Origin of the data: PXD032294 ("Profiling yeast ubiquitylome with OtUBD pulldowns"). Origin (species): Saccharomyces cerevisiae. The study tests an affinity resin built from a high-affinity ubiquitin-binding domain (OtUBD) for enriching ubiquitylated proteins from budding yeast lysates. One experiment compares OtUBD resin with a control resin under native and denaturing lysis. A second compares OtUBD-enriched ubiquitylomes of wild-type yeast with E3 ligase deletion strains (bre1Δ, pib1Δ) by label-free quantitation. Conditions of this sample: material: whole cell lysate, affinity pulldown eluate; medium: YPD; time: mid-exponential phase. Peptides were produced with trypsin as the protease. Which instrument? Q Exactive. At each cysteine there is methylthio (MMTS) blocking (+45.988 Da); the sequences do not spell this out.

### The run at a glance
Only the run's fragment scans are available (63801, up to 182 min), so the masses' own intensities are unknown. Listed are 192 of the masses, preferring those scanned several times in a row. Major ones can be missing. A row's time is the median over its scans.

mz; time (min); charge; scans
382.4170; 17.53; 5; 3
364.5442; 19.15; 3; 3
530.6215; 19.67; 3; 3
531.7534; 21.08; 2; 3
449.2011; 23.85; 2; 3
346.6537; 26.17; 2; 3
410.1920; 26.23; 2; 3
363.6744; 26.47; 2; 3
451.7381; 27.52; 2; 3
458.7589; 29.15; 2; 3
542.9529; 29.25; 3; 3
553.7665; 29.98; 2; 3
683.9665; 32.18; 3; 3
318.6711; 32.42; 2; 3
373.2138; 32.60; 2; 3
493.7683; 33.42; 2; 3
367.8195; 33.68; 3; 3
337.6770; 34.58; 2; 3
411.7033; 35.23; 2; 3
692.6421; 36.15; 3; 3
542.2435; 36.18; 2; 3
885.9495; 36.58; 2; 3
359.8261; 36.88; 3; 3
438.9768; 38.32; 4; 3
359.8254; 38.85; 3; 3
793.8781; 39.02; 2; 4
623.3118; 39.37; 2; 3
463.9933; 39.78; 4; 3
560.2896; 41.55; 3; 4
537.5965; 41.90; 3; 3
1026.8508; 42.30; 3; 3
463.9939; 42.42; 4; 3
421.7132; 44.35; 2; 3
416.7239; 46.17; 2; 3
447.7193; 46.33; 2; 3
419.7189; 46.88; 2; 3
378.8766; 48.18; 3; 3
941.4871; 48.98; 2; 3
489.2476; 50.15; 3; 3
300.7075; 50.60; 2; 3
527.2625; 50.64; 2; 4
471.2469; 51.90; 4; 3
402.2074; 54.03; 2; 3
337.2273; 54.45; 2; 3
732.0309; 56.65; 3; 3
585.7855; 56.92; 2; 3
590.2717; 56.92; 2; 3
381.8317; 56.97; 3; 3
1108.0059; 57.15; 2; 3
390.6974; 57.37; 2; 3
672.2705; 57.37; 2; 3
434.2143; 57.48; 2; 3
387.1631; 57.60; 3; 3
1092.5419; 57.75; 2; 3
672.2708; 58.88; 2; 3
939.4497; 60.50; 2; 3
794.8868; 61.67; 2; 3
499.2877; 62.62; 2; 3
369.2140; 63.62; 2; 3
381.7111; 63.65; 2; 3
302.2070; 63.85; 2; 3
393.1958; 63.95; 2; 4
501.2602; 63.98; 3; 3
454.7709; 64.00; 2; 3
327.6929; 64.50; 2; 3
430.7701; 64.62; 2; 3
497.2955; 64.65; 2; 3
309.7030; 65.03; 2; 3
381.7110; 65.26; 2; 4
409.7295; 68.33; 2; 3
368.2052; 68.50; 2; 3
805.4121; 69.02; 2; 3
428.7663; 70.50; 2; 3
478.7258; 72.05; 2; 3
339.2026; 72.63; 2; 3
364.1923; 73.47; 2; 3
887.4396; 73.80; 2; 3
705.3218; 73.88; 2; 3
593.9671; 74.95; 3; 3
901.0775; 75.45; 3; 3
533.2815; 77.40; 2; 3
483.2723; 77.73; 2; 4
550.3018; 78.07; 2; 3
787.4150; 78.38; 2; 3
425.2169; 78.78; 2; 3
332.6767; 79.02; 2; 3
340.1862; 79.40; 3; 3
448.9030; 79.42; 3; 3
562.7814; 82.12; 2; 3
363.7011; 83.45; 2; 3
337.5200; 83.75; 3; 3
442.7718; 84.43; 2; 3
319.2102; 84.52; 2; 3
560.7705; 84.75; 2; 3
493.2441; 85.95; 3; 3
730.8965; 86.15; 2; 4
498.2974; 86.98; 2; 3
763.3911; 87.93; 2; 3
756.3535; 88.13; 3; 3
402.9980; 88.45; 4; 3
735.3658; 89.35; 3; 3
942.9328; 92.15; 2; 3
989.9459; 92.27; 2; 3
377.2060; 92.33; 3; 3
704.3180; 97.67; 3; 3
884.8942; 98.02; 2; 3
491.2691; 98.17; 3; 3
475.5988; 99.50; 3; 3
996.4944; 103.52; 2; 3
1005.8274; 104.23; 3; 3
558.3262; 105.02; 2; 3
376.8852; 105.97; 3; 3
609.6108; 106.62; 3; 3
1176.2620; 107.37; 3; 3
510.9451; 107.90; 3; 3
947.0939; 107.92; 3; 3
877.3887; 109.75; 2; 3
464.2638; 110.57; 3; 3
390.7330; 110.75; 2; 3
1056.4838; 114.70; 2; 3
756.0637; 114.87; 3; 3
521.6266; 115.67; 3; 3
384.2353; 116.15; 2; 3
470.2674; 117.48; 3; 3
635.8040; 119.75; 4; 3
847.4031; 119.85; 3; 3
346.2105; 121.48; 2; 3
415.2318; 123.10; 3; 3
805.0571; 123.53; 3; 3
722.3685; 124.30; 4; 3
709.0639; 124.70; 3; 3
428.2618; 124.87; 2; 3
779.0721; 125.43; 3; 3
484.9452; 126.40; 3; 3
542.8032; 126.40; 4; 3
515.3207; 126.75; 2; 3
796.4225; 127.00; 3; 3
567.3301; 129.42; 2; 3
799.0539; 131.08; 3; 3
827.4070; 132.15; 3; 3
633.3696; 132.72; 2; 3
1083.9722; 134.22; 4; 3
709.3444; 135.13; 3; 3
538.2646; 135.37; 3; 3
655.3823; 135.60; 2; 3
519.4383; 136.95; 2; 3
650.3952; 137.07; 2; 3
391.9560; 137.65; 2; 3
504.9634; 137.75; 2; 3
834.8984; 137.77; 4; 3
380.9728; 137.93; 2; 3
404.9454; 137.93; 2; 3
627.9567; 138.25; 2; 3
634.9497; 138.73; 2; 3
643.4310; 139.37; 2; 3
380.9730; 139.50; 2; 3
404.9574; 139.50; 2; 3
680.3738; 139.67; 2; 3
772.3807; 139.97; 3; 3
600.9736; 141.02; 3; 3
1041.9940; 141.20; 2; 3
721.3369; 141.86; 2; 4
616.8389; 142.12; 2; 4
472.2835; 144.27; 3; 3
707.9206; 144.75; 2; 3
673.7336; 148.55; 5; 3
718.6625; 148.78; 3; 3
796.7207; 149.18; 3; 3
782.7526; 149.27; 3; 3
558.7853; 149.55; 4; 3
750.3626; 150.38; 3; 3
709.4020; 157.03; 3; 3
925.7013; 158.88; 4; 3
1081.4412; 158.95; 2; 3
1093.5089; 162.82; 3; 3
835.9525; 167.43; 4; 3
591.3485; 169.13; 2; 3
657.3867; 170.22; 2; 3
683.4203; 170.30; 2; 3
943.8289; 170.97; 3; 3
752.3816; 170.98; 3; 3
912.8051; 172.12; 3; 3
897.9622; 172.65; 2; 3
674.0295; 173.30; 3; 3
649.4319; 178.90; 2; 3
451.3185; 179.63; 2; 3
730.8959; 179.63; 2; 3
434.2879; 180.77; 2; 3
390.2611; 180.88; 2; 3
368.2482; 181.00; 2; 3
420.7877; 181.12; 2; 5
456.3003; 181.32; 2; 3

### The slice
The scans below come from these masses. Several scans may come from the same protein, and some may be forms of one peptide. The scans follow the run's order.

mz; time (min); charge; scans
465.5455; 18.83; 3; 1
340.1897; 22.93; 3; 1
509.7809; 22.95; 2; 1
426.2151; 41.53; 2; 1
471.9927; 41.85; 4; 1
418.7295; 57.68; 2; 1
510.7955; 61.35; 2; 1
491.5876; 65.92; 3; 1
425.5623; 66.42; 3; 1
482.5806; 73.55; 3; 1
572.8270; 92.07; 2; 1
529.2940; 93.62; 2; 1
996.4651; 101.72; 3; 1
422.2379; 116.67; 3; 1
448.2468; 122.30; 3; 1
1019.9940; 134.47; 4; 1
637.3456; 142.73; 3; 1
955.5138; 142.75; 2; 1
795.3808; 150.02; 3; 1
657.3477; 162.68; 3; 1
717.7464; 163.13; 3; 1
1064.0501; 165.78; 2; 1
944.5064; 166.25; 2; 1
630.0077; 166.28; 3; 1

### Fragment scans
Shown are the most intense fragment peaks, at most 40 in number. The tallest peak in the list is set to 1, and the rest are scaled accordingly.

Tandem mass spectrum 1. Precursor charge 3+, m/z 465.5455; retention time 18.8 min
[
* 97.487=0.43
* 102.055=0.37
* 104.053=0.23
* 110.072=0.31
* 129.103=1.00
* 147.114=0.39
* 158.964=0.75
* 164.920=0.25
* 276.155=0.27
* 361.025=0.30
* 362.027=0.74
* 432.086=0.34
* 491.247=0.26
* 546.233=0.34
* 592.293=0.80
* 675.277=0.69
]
Peaks accounted for: y1 (147.114); y2 (276.155); y4 (491.247); y5 (592.293); b4 (546.233); b5 (675.277); y1-H2O (129.103); imm. E (102.055); imm. M (104.053)
Ranking:
1) MREEEQTSQEK, almost certain
Source protein: General transcriptional corepressor CYC8 (CYC8, P14922)

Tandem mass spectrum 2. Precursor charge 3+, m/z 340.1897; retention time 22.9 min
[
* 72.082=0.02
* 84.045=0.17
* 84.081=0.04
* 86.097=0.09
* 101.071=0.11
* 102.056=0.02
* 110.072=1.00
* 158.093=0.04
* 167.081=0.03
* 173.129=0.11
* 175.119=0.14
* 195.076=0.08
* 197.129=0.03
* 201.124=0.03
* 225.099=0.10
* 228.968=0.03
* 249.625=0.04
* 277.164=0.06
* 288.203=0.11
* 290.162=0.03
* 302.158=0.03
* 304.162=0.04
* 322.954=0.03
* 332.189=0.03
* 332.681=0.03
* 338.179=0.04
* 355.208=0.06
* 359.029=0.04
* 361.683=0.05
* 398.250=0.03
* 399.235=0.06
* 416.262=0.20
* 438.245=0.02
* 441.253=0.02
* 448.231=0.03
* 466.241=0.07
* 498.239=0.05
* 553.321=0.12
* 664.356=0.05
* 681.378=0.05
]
Peaks accounted for: y1 (175.119); y2 (288.203); y3 (416.262); y4 (553.321); y4++ (277.164); y5 (681.378); y7++ (441.253); b2 (225.099); b3 (338.179); b4 (466.241); y1-NH3 (158.093); y3-H2O (398.250); y3-NH3 (399.235); y5-NH3 (664.356); y5-NH3++ (332.681); b4-H2O (448.231); a4 (438.245); internal SL-CO (173.129); internal SL (201.124); imm. Q-NH3 (84.045); imm. L/I (86.097); imm. Q (101.071); imm. H (110.072)
Ranking:
1) HSLQHQIR, almost certain
Source protein: Nuclear protein STH1/NPS1 (STH1, P32597)

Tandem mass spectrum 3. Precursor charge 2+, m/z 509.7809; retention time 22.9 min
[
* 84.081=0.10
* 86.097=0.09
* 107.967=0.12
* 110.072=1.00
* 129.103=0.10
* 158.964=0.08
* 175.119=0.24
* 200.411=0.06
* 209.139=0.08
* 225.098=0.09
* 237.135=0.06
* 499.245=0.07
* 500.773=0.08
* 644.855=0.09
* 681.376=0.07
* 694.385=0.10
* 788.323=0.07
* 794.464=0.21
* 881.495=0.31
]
Same neutral mass as scan 2, at another charge and at about the same time. The peaks in common include scan 2's b2, y1 and y5.
Peaks accounted for: y1 (175.119); y5 (681.376); y6 (794.464); y7 (881.495); b2 (225.098); precursor-H2O++ (500.773); imm. L/I (86.097); imm. H (110.072)
Ranking:
1) HSLQHQIR, almost certain
Source protein: Nuclear protein STH1/NPS1 (STH1, P32597)

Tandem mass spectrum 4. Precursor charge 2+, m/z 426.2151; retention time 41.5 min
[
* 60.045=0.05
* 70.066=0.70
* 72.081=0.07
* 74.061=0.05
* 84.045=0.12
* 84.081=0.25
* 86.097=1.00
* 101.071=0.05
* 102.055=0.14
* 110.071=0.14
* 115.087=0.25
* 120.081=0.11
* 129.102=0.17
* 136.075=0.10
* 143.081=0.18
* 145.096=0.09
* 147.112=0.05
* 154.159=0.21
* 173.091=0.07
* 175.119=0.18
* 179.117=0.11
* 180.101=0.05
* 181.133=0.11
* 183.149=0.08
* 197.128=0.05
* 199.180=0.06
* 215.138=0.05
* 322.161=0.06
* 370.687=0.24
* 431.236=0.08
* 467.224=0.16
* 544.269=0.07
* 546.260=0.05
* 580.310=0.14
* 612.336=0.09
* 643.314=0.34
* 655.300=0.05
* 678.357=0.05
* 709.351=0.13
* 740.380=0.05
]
Peaks accounted for: y1 (175.119); y3 (467.224); y4 (580.310); y5 (709.351); b2 (143.081); a2 (115.087); imm. E-H2O (84.045); imm. L/I (86.097); imm. E (102.055); imm. Y (136.075)
Ranking:
1) AAELYER, almost certain
Source protein: General transcriptional corepressor CYC8 (CYC8, P14922)

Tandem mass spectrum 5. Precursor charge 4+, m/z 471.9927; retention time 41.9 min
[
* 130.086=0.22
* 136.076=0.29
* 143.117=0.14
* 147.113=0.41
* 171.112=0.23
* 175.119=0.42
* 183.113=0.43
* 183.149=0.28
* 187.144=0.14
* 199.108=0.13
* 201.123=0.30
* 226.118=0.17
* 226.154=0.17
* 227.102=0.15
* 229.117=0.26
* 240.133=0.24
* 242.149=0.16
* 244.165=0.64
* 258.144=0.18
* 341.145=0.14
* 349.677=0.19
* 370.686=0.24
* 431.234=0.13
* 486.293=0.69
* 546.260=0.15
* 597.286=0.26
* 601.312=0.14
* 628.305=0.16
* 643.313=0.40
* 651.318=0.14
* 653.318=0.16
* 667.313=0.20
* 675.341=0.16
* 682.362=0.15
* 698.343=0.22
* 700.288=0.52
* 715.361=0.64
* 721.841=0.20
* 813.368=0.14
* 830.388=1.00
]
Peaks accounted for: y1 (175.119); y5 (675.341); y10++ (653.318); y11++ (721.841); b2 (171.112); b3 (242.149); a2 (143.117)
Ranking:
1) LGASLHNQMEKDEQKR with an M+1 precursor, highly likely
Source protein: Nuclear protein STH1/NPS1 (STH1, P32597)

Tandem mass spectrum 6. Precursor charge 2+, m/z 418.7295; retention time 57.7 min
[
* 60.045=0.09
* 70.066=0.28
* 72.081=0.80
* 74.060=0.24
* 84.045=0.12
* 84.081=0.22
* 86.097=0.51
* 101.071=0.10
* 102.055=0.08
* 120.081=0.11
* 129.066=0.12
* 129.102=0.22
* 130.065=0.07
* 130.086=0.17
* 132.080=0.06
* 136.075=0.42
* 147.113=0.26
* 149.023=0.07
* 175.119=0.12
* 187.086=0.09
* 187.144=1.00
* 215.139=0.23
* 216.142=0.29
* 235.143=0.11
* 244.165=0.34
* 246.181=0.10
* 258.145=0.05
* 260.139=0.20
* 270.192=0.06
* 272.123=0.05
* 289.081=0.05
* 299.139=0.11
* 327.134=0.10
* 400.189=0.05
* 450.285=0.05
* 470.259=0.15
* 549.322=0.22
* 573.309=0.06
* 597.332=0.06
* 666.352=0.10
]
Peaks accounted for: y1 (147.113); y5 (549.322); y1-H2O (129.102); y1-NH3 (130.086); a1 (74.060); a2 (260.139); imm. S (60.045); imm. K-NH3 (84.081); imm. L/I (86.097)
Ranking:
1) TWTSTIK, highly likely
Source protein: DNA topoisomerase 2 (TOP2, P06786)

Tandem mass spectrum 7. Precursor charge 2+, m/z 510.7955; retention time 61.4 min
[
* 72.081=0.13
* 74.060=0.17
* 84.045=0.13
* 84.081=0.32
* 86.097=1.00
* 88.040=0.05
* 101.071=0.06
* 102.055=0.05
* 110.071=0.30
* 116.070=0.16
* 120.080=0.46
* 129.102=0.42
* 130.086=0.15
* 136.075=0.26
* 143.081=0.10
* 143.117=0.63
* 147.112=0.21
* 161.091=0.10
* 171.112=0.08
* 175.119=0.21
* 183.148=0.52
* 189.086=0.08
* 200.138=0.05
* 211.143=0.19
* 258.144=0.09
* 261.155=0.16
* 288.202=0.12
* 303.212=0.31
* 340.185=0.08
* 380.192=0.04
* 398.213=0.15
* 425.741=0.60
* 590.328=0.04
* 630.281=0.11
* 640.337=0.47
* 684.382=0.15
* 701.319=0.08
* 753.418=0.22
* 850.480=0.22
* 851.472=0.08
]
Peaks accounted for: y1 (147.112); y2 (261.155); y3 (398.213); y5 (640.337); y6 (753.418); y7 (850.480); y7++ (425.741); b2 (171.112); y1-H2O (129.102); y1-NH3 (130.086); a2 (143.117); internal IP-CO (183.148); internal IP (211.143); internal PIE (340.185); internal EIH (380.192); internal PIEIH (590.328); imm. E-H2O (84.045); imm. K-NH3 (84.081); imm. L/I (86.097); imm. E (102.055); imm. H (110.071)
Ranking:
1) GIPIEIHNK, almost certain
Source protein: DNA topoisomerase 2 (TOP2, P06786)

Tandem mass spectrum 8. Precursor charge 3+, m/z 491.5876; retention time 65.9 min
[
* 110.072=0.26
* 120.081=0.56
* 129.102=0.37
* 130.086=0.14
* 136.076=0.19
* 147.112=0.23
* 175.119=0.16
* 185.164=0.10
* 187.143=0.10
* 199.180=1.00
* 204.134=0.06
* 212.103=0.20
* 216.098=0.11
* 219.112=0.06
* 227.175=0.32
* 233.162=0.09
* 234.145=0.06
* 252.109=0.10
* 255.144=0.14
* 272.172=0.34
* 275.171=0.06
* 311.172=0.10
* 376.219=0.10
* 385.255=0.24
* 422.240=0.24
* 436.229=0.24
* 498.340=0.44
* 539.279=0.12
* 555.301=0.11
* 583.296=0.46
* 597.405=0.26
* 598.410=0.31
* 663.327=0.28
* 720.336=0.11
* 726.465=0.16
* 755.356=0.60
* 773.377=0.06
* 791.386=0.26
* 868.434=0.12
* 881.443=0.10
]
Peaks accounted for: y1 (147.112); y4 (376.219); y7 (663.327); y9 (791.386); b2 (252.109); b4 (436.229); b5 (583.296); y1-H2O (129.102); y1-NH3 (130.086); y9-H2O (773.377); a5 (555.301); imm. H (110.072); imm. F (120.081)
Ranking:
1) HNALFVGAGTEGATK, almost certain
Source protein: Nuclear protein STH1/NPS1 (STH1, P32597)

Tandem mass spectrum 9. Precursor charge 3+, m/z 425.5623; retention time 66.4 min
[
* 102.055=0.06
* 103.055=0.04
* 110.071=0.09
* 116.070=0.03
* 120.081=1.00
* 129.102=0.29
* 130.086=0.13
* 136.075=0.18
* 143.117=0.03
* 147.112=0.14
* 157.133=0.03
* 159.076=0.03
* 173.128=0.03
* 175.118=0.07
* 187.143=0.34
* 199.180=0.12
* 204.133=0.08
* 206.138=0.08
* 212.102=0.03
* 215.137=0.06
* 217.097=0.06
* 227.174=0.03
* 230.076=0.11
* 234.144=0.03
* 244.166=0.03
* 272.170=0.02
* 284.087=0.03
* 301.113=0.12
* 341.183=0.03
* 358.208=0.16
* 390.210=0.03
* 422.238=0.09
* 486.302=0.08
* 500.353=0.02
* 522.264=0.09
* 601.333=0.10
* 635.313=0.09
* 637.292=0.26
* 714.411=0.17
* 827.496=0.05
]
Peaks accounted for: y1 (147.112); y3 (358.208); y4 (486.302); y5 (601.333); y6 (714.411); y7 (827.496); y1-H2O (129.102); y1-NH3 (130.086); y3-NH3 (341.183); internal IL-CO (199.180); internal PN (212.102); internal IL (227.174); internal ND (230.076); internal NDA (301.113); imm. F (120.081)
Ranking:
1) FNDAILDKPNK, almost certain
Source protein: Ubiquitin thioesterase OTU1 (OTU1, P43558)

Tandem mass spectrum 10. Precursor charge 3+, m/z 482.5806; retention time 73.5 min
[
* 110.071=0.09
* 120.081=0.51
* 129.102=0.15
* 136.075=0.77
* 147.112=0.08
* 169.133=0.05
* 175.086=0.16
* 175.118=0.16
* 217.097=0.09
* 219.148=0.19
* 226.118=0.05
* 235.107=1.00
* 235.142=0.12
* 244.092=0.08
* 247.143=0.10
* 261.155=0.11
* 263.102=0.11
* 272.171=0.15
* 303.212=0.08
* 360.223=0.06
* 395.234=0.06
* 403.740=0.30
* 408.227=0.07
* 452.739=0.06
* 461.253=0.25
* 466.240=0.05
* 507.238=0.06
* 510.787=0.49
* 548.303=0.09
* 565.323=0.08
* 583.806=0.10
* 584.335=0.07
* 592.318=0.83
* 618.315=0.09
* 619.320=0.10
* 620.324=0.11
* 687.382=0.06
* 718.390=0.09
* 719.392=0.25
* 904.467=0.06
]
Peaks accounted for: y1 (175.118); y2 (272.171); y6++ (403.740); y7++ (461.253); y8++ (510.787); y9++ (592.318); b2 (263.102); y4-NH3 (548.303); y7-NH3 (904.467); y7-NH3++ (452.739); y9-NH3++ (583.806); a2 (235.107); internal DQ (244.092); imm. H (110.071); imm. F (120.081); imm. Y (136.075)
Ranking:
1) DFYVDQIHRPR, almost certain
Source protein: Ceramide very long chain fatty acid hydroxylase SCS7 (SCS7, Q03529)

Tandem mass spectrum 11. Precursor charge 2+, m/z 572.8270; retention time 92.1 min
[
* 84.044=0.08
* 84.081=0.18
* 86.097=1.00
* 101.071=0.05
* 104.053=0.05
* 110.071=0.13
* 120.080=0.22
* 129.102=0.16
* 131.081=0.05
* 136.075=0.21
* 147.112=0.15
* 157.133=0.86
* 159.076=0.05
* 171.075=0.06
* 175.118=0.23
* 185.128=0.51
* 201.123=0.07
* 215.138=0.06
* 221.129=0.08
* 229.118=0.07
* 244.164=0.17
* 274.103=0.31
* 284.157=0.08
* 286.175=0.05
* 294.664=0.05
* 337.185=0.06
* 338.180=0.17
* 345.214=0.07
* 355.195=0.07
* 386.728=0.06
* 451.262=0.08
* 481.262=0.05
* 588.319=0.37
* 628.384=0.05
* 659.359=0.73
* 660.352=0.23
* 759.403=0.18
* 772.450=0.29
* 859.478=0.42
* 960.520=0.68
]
Peaks accounted for: y1 (175.118); y2 (338.180); y3 (451.262); y4 (588.319); y5 (659.359); y6 (772.450); y6++ (386.728); y7 (859.478); y8 (960.520); b2 (185.128); b3 (286.175); b4-H2O (355.195); a2 (157.133); internal SL (201.123); internal LT (215.138); imm. L/I (86.097); imm. H (110.071); imm. Y (136.075)
Ranking:
1) ALTSLAHLYR, almost certain
Source protein: General transcriptional corepressor CYC8 (CYC8, P14922)

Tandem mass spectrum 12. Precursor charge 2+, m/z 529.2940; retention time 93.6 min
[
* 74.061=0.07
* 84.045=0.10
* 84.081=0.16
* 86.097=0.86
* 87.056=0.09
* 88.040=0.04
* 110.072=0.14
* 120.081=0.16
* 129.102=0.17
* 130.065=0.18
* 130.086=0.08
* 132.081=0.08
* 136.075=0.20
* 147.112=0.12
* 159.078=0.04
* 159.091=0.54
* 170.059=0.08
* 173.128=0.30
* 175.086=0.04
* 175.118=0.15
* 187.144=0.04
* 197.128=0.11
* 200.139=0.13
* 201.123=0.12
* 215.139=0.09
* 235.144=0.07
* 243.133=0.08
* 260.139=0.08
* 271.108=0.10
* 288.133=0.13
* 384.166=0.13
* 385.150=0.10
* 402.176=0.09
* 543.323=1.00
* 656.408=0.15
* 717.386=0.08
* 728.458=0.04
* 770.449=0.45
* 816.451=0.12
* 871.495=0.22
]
Peaks accounted for: y1 (175.118); y5 (543.323); y6 (656.408); y7 (770.449); y8 (871.495); b2 (288.133); b3 (402.176); b3-H2O (384.166); b3-NH3 (385.150); a2 (260.139); internal SI-CO (173.128); internal SI (201.123); imm. T (74.061); imm. L/I (86.097); imm. N (87.056); imm. W (159.091)
Ranking:
1) WTNIPSIAR, almost certain
Source protein: Steryl acetyl hydrolase 1 (SAY1, P53324)

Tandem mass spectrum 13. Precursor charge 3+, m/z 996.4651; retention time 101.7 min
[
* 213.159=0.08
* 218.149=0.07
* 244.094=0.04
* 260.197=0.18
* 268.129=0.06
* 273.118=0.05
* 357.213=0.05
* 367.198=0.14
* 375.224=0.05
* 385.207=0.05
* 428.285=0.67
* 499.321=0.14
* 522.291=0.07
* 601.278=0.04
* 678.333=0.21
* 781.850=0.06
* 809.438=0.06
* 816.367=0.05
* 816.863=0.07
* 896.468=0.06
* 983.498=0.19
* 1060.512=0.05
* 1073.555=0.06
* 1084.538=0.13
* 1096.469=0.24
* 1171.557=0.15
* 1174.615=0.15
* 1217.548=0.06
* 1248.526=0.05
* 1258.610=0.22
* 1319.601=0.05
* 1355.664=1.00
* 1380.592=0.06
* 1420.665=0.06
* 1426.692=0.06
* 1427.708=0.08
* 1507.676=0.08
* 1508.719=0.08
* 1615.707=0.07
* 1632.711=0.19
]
Peaks accounted for: y2 (260.197); y3 (375.224); y4 (522.291); y7 (809.438); y8 (896.468); y9 (983.498); y10 (1084.538); y12 (1258.610); y13 (1355.664); y13++ (678.333); y14 (1426.692); b4 (385.207); b6 (601.278); b10 (1060.512); b15 (1632.711); b15++ (816.863); y3-H2O (357.213); b3-H2O (268.129); b4-H2O (367.198); b11-H2O (1171.557); b15-NH3 (1615.707); internal EN (244.094)
Ranking:
1) TPSVSETKTEEEENAPSSTSSSSIFDIK, highly likely
Source protein: DNA topoisomerase 2 (TOP2, P06786)

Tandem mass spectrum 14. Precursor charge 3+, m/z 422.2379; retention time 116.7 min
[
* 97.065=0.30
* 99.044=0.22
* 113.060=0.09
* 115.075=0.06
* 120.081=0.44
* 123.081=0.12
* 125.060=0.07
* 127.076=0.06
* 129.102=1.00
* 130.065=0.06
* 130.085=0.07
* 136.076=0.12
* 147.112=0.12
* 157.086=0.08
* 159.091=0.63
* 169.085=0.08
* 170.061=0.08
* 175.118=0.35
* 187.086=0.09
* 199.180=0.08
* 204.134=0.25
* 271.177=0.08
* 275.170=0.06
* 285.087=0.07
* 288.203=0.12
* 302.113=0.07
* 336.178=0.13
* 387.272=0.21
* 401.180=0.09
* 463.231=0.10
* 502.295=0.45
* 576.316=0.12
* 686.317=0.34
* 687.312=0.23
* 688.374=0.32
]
Peaks accounted for: y1 (175.118); y2 (288.203); y3 (387.272); y4 (502.295); y5 (688.374); b4 (463.231); b5 (576.316); y2-NH3 (271.177); y5-NH3++ (336.178); internal WDV (401.180); imm. Y (136.076); imm. W (159.091)
Ranking:
1) KYNGIWDVIR with an M+1 precursor, highly likely
Source protein: Mitochondrial fusion and transport protein UGO1 (UGO1, Q03327)

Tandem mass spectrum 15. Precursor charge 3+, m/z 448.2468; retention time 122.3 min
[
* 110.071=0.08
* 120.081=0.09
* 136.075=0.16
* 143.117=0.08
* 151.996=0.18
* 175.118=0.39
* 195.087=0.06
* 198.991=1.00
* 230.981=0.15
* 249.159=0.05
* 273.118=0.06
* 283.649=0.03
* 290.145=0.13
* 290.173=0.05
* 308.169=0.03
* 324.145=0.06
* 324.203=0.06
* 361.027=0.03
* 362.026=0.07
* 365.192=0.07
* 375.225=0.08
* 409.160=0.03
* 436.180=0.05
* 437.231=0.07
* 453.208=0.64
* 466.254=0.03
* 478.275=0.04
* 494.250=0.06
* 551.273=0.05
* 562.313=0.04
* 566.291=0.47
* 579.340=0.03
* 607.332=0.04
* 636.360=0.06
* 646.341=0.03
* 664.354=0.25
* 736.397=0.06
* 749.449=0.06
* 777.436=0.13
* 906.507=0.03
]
Peaks accounted for: y1 (175.118); y2 (290.145); y3 (453.208); y4 (566.291); y4++ (283.649); y6 (736.397); y8 (906.507); b3 (437.231); b4 (494.250); b5 (607.332); b6 (664.354); b7 (777.436); y2-NH3 (273.118); y3-NH3 (436.180); b6-H2O (646.341); a4 (466.254); a5 (579.340); a6 (636.360); a7 (749.449); internal HG (195.087); internal HGI (308.169); internal WH (324.145); internal HGIG (365.192); imm. H (110.071); imm. Y (136.075)
Ranking:
1) LWHGIGILYDR, almost certain
Source protein: General transcriptional corepressor CYC8 (CYC8, P14922)

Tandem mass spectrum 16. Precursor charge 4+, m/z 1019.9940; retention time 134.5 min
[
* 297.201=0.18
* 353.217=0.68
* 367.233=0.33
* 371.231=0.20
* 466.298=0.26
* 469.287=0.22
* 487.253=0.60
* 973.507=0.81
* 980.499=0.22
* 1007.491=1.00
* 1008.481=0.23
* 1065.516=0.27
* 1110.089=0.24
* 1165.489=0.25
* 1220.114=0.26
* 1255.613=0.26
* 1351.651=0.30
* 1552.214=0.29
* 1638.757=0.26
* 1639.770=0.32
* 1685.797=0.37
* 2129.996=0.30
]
Peaks accounted for: y9 (973.507); y9++ (487.253); y18++ (980.499); b4 (469.287); b8 (1007.491); b14 (1638.757); b14 13C (1639.770)
Ranking:
1) AQIRPYYDPDSFNAGYSAVFKPDEGVVDPHGYTIASK with an M+2 precursor, about even
Source protein: Mitochondrial fusion and transport protein UGO1 (UGO1, Q03327), if the peptide is right

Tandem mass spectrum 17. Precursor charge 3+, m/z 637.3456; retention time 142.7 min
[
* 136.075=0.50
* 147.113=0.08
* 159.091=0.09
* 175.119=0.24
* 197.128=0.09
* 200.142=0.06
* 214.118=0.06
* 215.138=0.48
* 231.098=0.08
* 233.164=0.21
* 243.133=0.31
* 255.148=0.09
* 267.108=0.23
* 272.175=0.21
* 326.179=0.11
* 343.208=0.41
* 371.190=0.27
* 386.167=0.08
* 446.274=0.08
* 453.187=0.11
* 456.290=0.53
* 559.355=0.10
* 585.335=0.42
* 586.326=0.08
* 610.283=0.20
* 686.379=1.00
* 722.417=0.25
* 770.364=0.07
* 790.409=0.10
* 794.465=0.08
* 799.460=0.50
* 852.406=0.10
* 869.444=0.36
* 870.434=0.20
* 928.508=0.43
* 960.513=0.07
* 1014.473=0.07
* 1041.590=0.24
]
Peaks accounted for: y1 (175.119); y3 (343.208); y4 (456.290); y5 (585.335); y6 (686.379); y7 (799.460); y8 (928.508); y9 (1041.590); b2 (243.133); b3 (371.190); b7 (770.364); b8 (869.444); y3-NH3 (326.179); b8-NH3 (852.406); a2 (215.138); internal NV (214.118); internal TE (231.098); internal GDNV (386.167)
Ranking:
1) IEQIGDNVLEITELPAR, almost certain
Source protein: DNA topoisomerase 2 (TOP2, P06786)

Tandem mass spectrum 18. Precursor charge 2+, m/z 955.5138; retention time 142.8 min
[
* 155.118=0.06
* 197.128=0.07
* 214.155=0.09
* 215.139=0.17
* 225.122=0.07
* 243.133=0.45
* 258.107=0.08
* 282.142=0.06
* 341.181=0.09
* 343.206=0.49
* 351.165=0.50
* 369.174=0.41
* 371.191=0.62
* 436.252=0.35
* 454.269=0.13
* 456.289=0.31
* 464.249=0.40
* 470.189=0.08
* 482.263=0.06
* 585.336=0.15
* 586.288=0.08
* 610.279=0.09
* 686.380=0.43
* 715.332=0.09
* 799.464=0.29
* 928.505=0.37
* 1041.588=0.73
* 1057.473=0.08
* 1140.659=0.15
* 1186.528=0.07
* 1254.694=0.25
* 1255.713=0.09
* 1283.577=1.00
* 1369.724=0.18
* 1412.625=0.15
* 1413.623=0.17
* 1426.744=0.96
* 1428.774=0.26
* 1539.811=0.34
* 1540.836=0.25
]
Same neutral mass as scan 17, in a different charge state and at about the same time. The peaks in common include scan 17's b3, y3, y4, y5, y6, y7, y8 and y9.
Peaks accounted for: y3 (343.206); y4 (456.289); y5 (585.336); y6 (686.380); y7 (799.464); y8 (928.505); y9 (1041.588); y10 (1140.659); y11 (1254.694); y12 (1369.724); y13 (1426.744); b2 (243.133); b3 (371.191); b2-H2O (225.122); a2 (215.139); internal EQ (258.107)
Ranking:
1) IEQIGDNVLEITELPAR, almost certain
Source protein: DNA topoisomerase 2 (TOP2, P06786)

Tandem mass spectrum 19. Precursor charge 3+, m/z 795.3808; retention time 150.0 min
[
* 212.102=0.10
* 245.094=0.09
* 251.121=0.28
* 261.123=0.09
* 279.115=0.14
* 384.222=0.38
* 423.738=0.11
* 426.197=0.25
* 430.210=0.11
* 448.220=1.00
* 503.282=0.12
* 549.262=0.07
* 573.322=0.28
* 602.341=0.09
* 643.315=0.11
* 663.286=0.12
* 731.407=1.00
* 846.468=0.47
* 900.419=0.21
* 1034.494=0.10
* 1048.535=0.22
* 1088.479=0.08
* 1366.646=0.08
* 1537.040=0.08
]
Peaks accounted for: y4 (503.282); y5 (602.341); y7 (846.468); y7++ (423.738); y9 (1048.535); b2 (279.115); b6 (663.286); b10 (1088.479); y6-H2O (731.407); a2 (251.121); internal NP (212.102); internal PNVD (426.197)
Ranking:
1) MFVGNNPNVDFTSDPFVNIEK, highly likely
Source protein: Steryl acetyl hydrolase 1 (SAY1, P53324)

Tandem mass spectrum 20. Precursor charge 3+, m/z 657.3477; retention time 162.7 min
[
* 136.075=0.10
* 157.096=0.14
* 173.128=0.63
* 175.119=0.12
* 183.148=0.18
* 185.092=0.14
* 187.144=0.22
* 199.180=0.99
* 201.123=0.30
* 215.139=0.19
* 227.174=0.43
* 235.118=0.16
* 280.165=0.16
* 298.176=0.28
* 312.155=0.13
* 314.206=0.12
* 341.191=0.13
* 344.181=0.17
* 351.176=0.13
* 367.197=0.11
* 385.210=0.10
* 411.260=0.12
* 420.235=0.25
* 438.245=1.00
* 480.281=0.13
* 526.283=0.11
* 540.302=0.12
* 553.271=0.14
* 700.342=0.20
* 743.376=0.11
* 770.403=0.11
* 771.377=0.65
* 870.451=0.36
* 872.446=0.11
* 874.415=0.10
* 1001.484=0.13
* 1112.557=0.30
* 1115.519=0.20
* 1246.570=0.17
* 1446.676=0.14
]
Peaks accounted for: y3 (341.191); y4 (438.245); y5 (553.271); y6 (700.342); y7 (771.377); y8 (870.451); y9 (1001.484); y10 (1115.519); y11 (1246.570); y13 (1446.676); b2 (227.174); b3 (314.206); b4 (411.260); y4-H2O (420.235); a2 (199.180); internal SP-CO (157.096); internal IS-CO (173.128); internal SP (185.092); internal IS (201.123); internal PH (235.118); internal ISP-H2O (280.165); internal ISP (298.176); internal SPIS (385.210)
Ranking:
1) LISPISLMNMVAFDPHGK, almost certain
Source protein: DNA topoisomerase 2 (TOP2, P06786)

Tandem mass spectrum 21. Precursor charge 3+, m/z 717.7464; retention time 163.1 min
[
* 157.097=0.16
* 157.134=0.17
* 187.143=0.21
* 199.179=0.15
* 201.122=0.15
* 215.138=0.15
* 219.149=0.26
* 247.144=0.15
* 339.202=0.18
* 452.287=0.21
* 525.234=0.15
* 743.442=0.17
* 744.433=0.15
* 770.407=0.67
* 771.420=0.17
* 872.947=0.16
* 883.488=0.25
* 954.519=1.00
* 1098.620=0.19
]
Peaks accounted for: y6 (770.407); y7 (883.488); y8 (954.519); b6 (743.442); b9 (1098.620); internal PLQ (339.202); internal PLQI (452.287); internal FDYV (525.234)
Ranking:
1) KYPLQILQNVAIFDYVVK, highly likely
Source protein: Steryl acetyl hydrolase 1 (SAY1, P53324)

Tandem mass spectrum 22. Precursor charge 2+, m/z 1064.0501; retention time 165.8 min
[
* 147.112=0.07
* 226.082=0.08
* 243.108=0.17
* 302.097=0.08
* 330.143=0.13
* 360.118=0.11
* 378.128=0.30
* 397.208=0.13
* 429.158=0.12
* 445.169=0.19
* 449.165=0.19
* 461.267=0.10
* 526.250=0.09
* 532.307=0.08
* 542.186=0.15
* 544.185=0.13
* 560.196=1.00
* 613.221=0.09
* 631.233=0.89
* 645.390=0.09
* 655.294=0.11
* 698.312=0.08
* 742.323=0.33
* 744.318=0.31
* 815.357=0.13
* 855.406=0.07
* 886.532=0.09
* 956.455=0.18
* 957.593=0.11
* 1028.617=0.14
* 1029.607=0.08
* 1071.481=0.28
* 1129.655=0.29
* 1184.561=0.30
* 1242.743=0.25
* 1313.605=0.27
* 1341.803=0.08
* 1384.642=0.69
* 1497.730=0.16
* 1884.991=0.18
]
Peaks accounted for: y1 (147.112); y4 (461.267); y5 (532.307); y6 (645.390); y8 (886.532); y11 (1129.655); y12 (1242.743); y13 (1341.803); y18 (1884.991); b2 (243.108); b2-NH3 (226.082)
Ranking:
1) NQPESDDVLTAALQLASNLK, almost certain
Source protein: Ubiquitin thioesterase OTU1 (OTU1, P43558)

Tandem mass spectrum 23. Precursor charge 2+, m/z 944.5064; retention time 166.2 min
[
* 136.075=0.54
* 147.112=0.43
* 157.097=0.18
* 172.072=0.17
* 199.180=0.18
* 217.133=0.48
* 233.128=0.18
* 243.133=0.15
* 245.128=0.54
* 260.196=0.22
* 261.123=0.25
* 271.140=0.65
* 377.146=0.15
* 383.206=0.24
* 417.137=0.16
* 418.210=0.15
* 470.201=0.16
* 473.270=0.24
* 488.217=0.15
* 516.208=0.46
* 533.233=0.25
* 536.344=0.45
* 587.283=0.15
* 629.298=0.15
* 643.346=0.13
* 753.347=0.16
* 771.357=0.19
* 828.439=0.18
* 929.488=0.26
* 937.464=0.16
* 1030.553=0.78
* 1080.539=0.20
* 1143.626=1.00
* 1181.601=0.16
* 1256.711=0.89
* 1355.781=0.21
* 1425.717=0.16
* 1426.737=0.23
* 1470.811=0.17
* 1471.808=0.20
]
Peaks accounted for: y1 (147.112); y2 (260.196); y4 (536.344); y7 (929.488); y8 (1030.553); y9 (1143.626); y10 (1256.711); y11 (1355.781); y12 (1470.811); b2 (157.097); b3 (271.140); b4 (418.210); b5 (533.233); b5-NH3 (516.208); internal GN (172.072); internal NFD (377.146); imm. Y (136.075); y12 13C (1471.808)
Ranking:
1) VGNFDVLLTTYEYIIK, almost certain
Source protein: Nuclear protein STH1/NPS1 (STH1, P32597)

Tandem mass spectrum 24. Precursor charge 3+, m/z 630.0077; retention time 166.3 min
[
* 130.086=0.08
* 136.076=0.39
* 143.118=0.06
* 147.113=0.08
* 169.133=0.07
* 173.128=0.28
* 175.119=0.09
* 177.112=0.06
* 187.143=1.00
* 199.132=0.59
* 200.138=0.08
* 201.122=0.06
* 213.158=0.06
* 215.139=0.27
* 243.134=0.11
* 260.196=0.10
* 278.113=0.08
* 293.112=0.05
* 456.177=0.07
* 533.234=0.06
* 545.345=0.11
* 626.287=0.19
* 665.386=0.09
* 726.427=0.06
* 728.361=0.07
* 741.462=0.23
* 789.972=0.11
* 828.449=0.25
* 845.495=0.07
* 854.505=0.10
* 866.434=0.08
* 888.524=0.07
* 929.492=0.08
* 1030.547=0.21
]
The same neutral mass as scan 23, at another charge and at about the same time. Recurring here: scan 23's b5, y1, y2, y7 and y8.
Peaks accounted for: y1 (147.113); y2 (260.196); y3++ (187.143); y5 (665.386); y6 (828.449); y7 (929.492); y8 (1030.547); b5 (533.234); y1-NH3 (130.086); b7-NH3 (728.361); internal VL (213.158); internal LT (215.139); internal YE (293.112); internal YEY (456.177); imm. Y (136.076)
Ranking:
1) VGNFDVLLTTYEYIIK, almost certain
Source protein: Nuclear protein STH1/NPS1 (STH1, P32597)

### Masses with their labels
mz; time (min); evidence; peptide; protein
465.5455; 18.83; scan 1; MREEEQTSQEK; CYC8
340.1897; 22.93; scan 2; HSLQHQIR; STH1
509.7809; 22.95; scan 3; HSLQHQIR; STH1
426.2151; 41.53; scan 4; AAELYER; CYC8
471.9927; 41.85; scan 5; LGASLHNQMEKDEQKR with an M+1 precursor; STH1
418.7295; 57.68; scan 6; TWTSTIK; TOP2
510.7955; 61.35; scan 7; GIPIEIHNK; TOP2
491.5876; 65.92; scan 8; HNALFVGAGTEGATK; STH1
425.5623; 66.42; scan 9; FNDAILDKPNK; OTU1
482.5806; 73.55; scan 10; DFYVDQIHRPR; SCS7
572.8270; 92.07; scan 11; ALTSLAHLYR; CYC8
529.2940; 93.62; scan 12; WTNIPSIAR; SAY1
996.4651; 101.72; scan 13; TPSVSETKTEEEENAPSSTSSSSIFDIK; TOP2
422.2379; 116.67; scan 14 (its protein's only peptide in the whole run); KYNGIWDVIR with an M+1 precursor; UGO1 (rests on one peptide)
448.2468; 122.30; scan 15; LWHGIGILYDR; CYC8
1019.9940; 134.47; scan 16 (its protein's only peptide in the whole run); AQIRPYYDPDSFNAGYSAVFKPDEGVVDPHGYTIASK with an M+2 precursor (uncertain); UGO1, if the peptide is right (rests on one peptide)
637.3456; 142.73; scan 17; IEQIGDNVLEITELPAR; TOP2
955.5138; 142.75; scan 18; IEQIGDNVLEITELPAR; TOP2
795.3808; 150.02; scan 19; MFVGNNPNVDFTSDPFVNIEK; SAY1
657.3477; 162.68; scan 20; LISPISLMNMVAFDPHGK; TOP2
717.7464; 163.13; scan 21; KYPLQILQNVAIFDYVVK; SAY1
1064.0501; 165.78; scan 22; NQPESDDVLTAALQLASNLK; OTU1
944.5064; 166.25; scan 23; VGNFDVLLTTYEYIIK; STH1
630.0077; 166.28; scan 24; VGNFDVLLTTYEYIIK; STH1

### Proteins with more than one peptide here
- Scans 1, 4, 11 and 15: 4 peptides of General transcriptional corepressor CYC8 (CYC8, P14922). These scans cover residues 82-91, 99-105, 152-162 and 932-942 of its 966 residues.
- Scans 2, 3, 5, 8, 23 and 24: 4 peptides of Nuclear protein STH1/NPS1 (STH1, P32597). These scans cover residues 354-369, 558-581 and 732-746 of its 1359 residues.
- Scans 6, 7, 13, 17, 18 and 20: 5 peptides of DNA topoisomerase 2 (TOP2, P06786). These scans cover residues 103-111, 890-913, 966-983 and 1250-1277 of its 1428 residues.
- Scans 9 and 22: 2 peptides of Ubiquitin thioesterase OTU1 (OTU1, P43558). These scans cover residues 153-163 and 238-257 of its 301 residues.
- Scans 12, 19 and 21: 3 peptides of Steryl acetyl hydrolase 1 (SAY1, P53324). These scans cover residues 220-237, 315-335 and 409-417 of its 424 residues.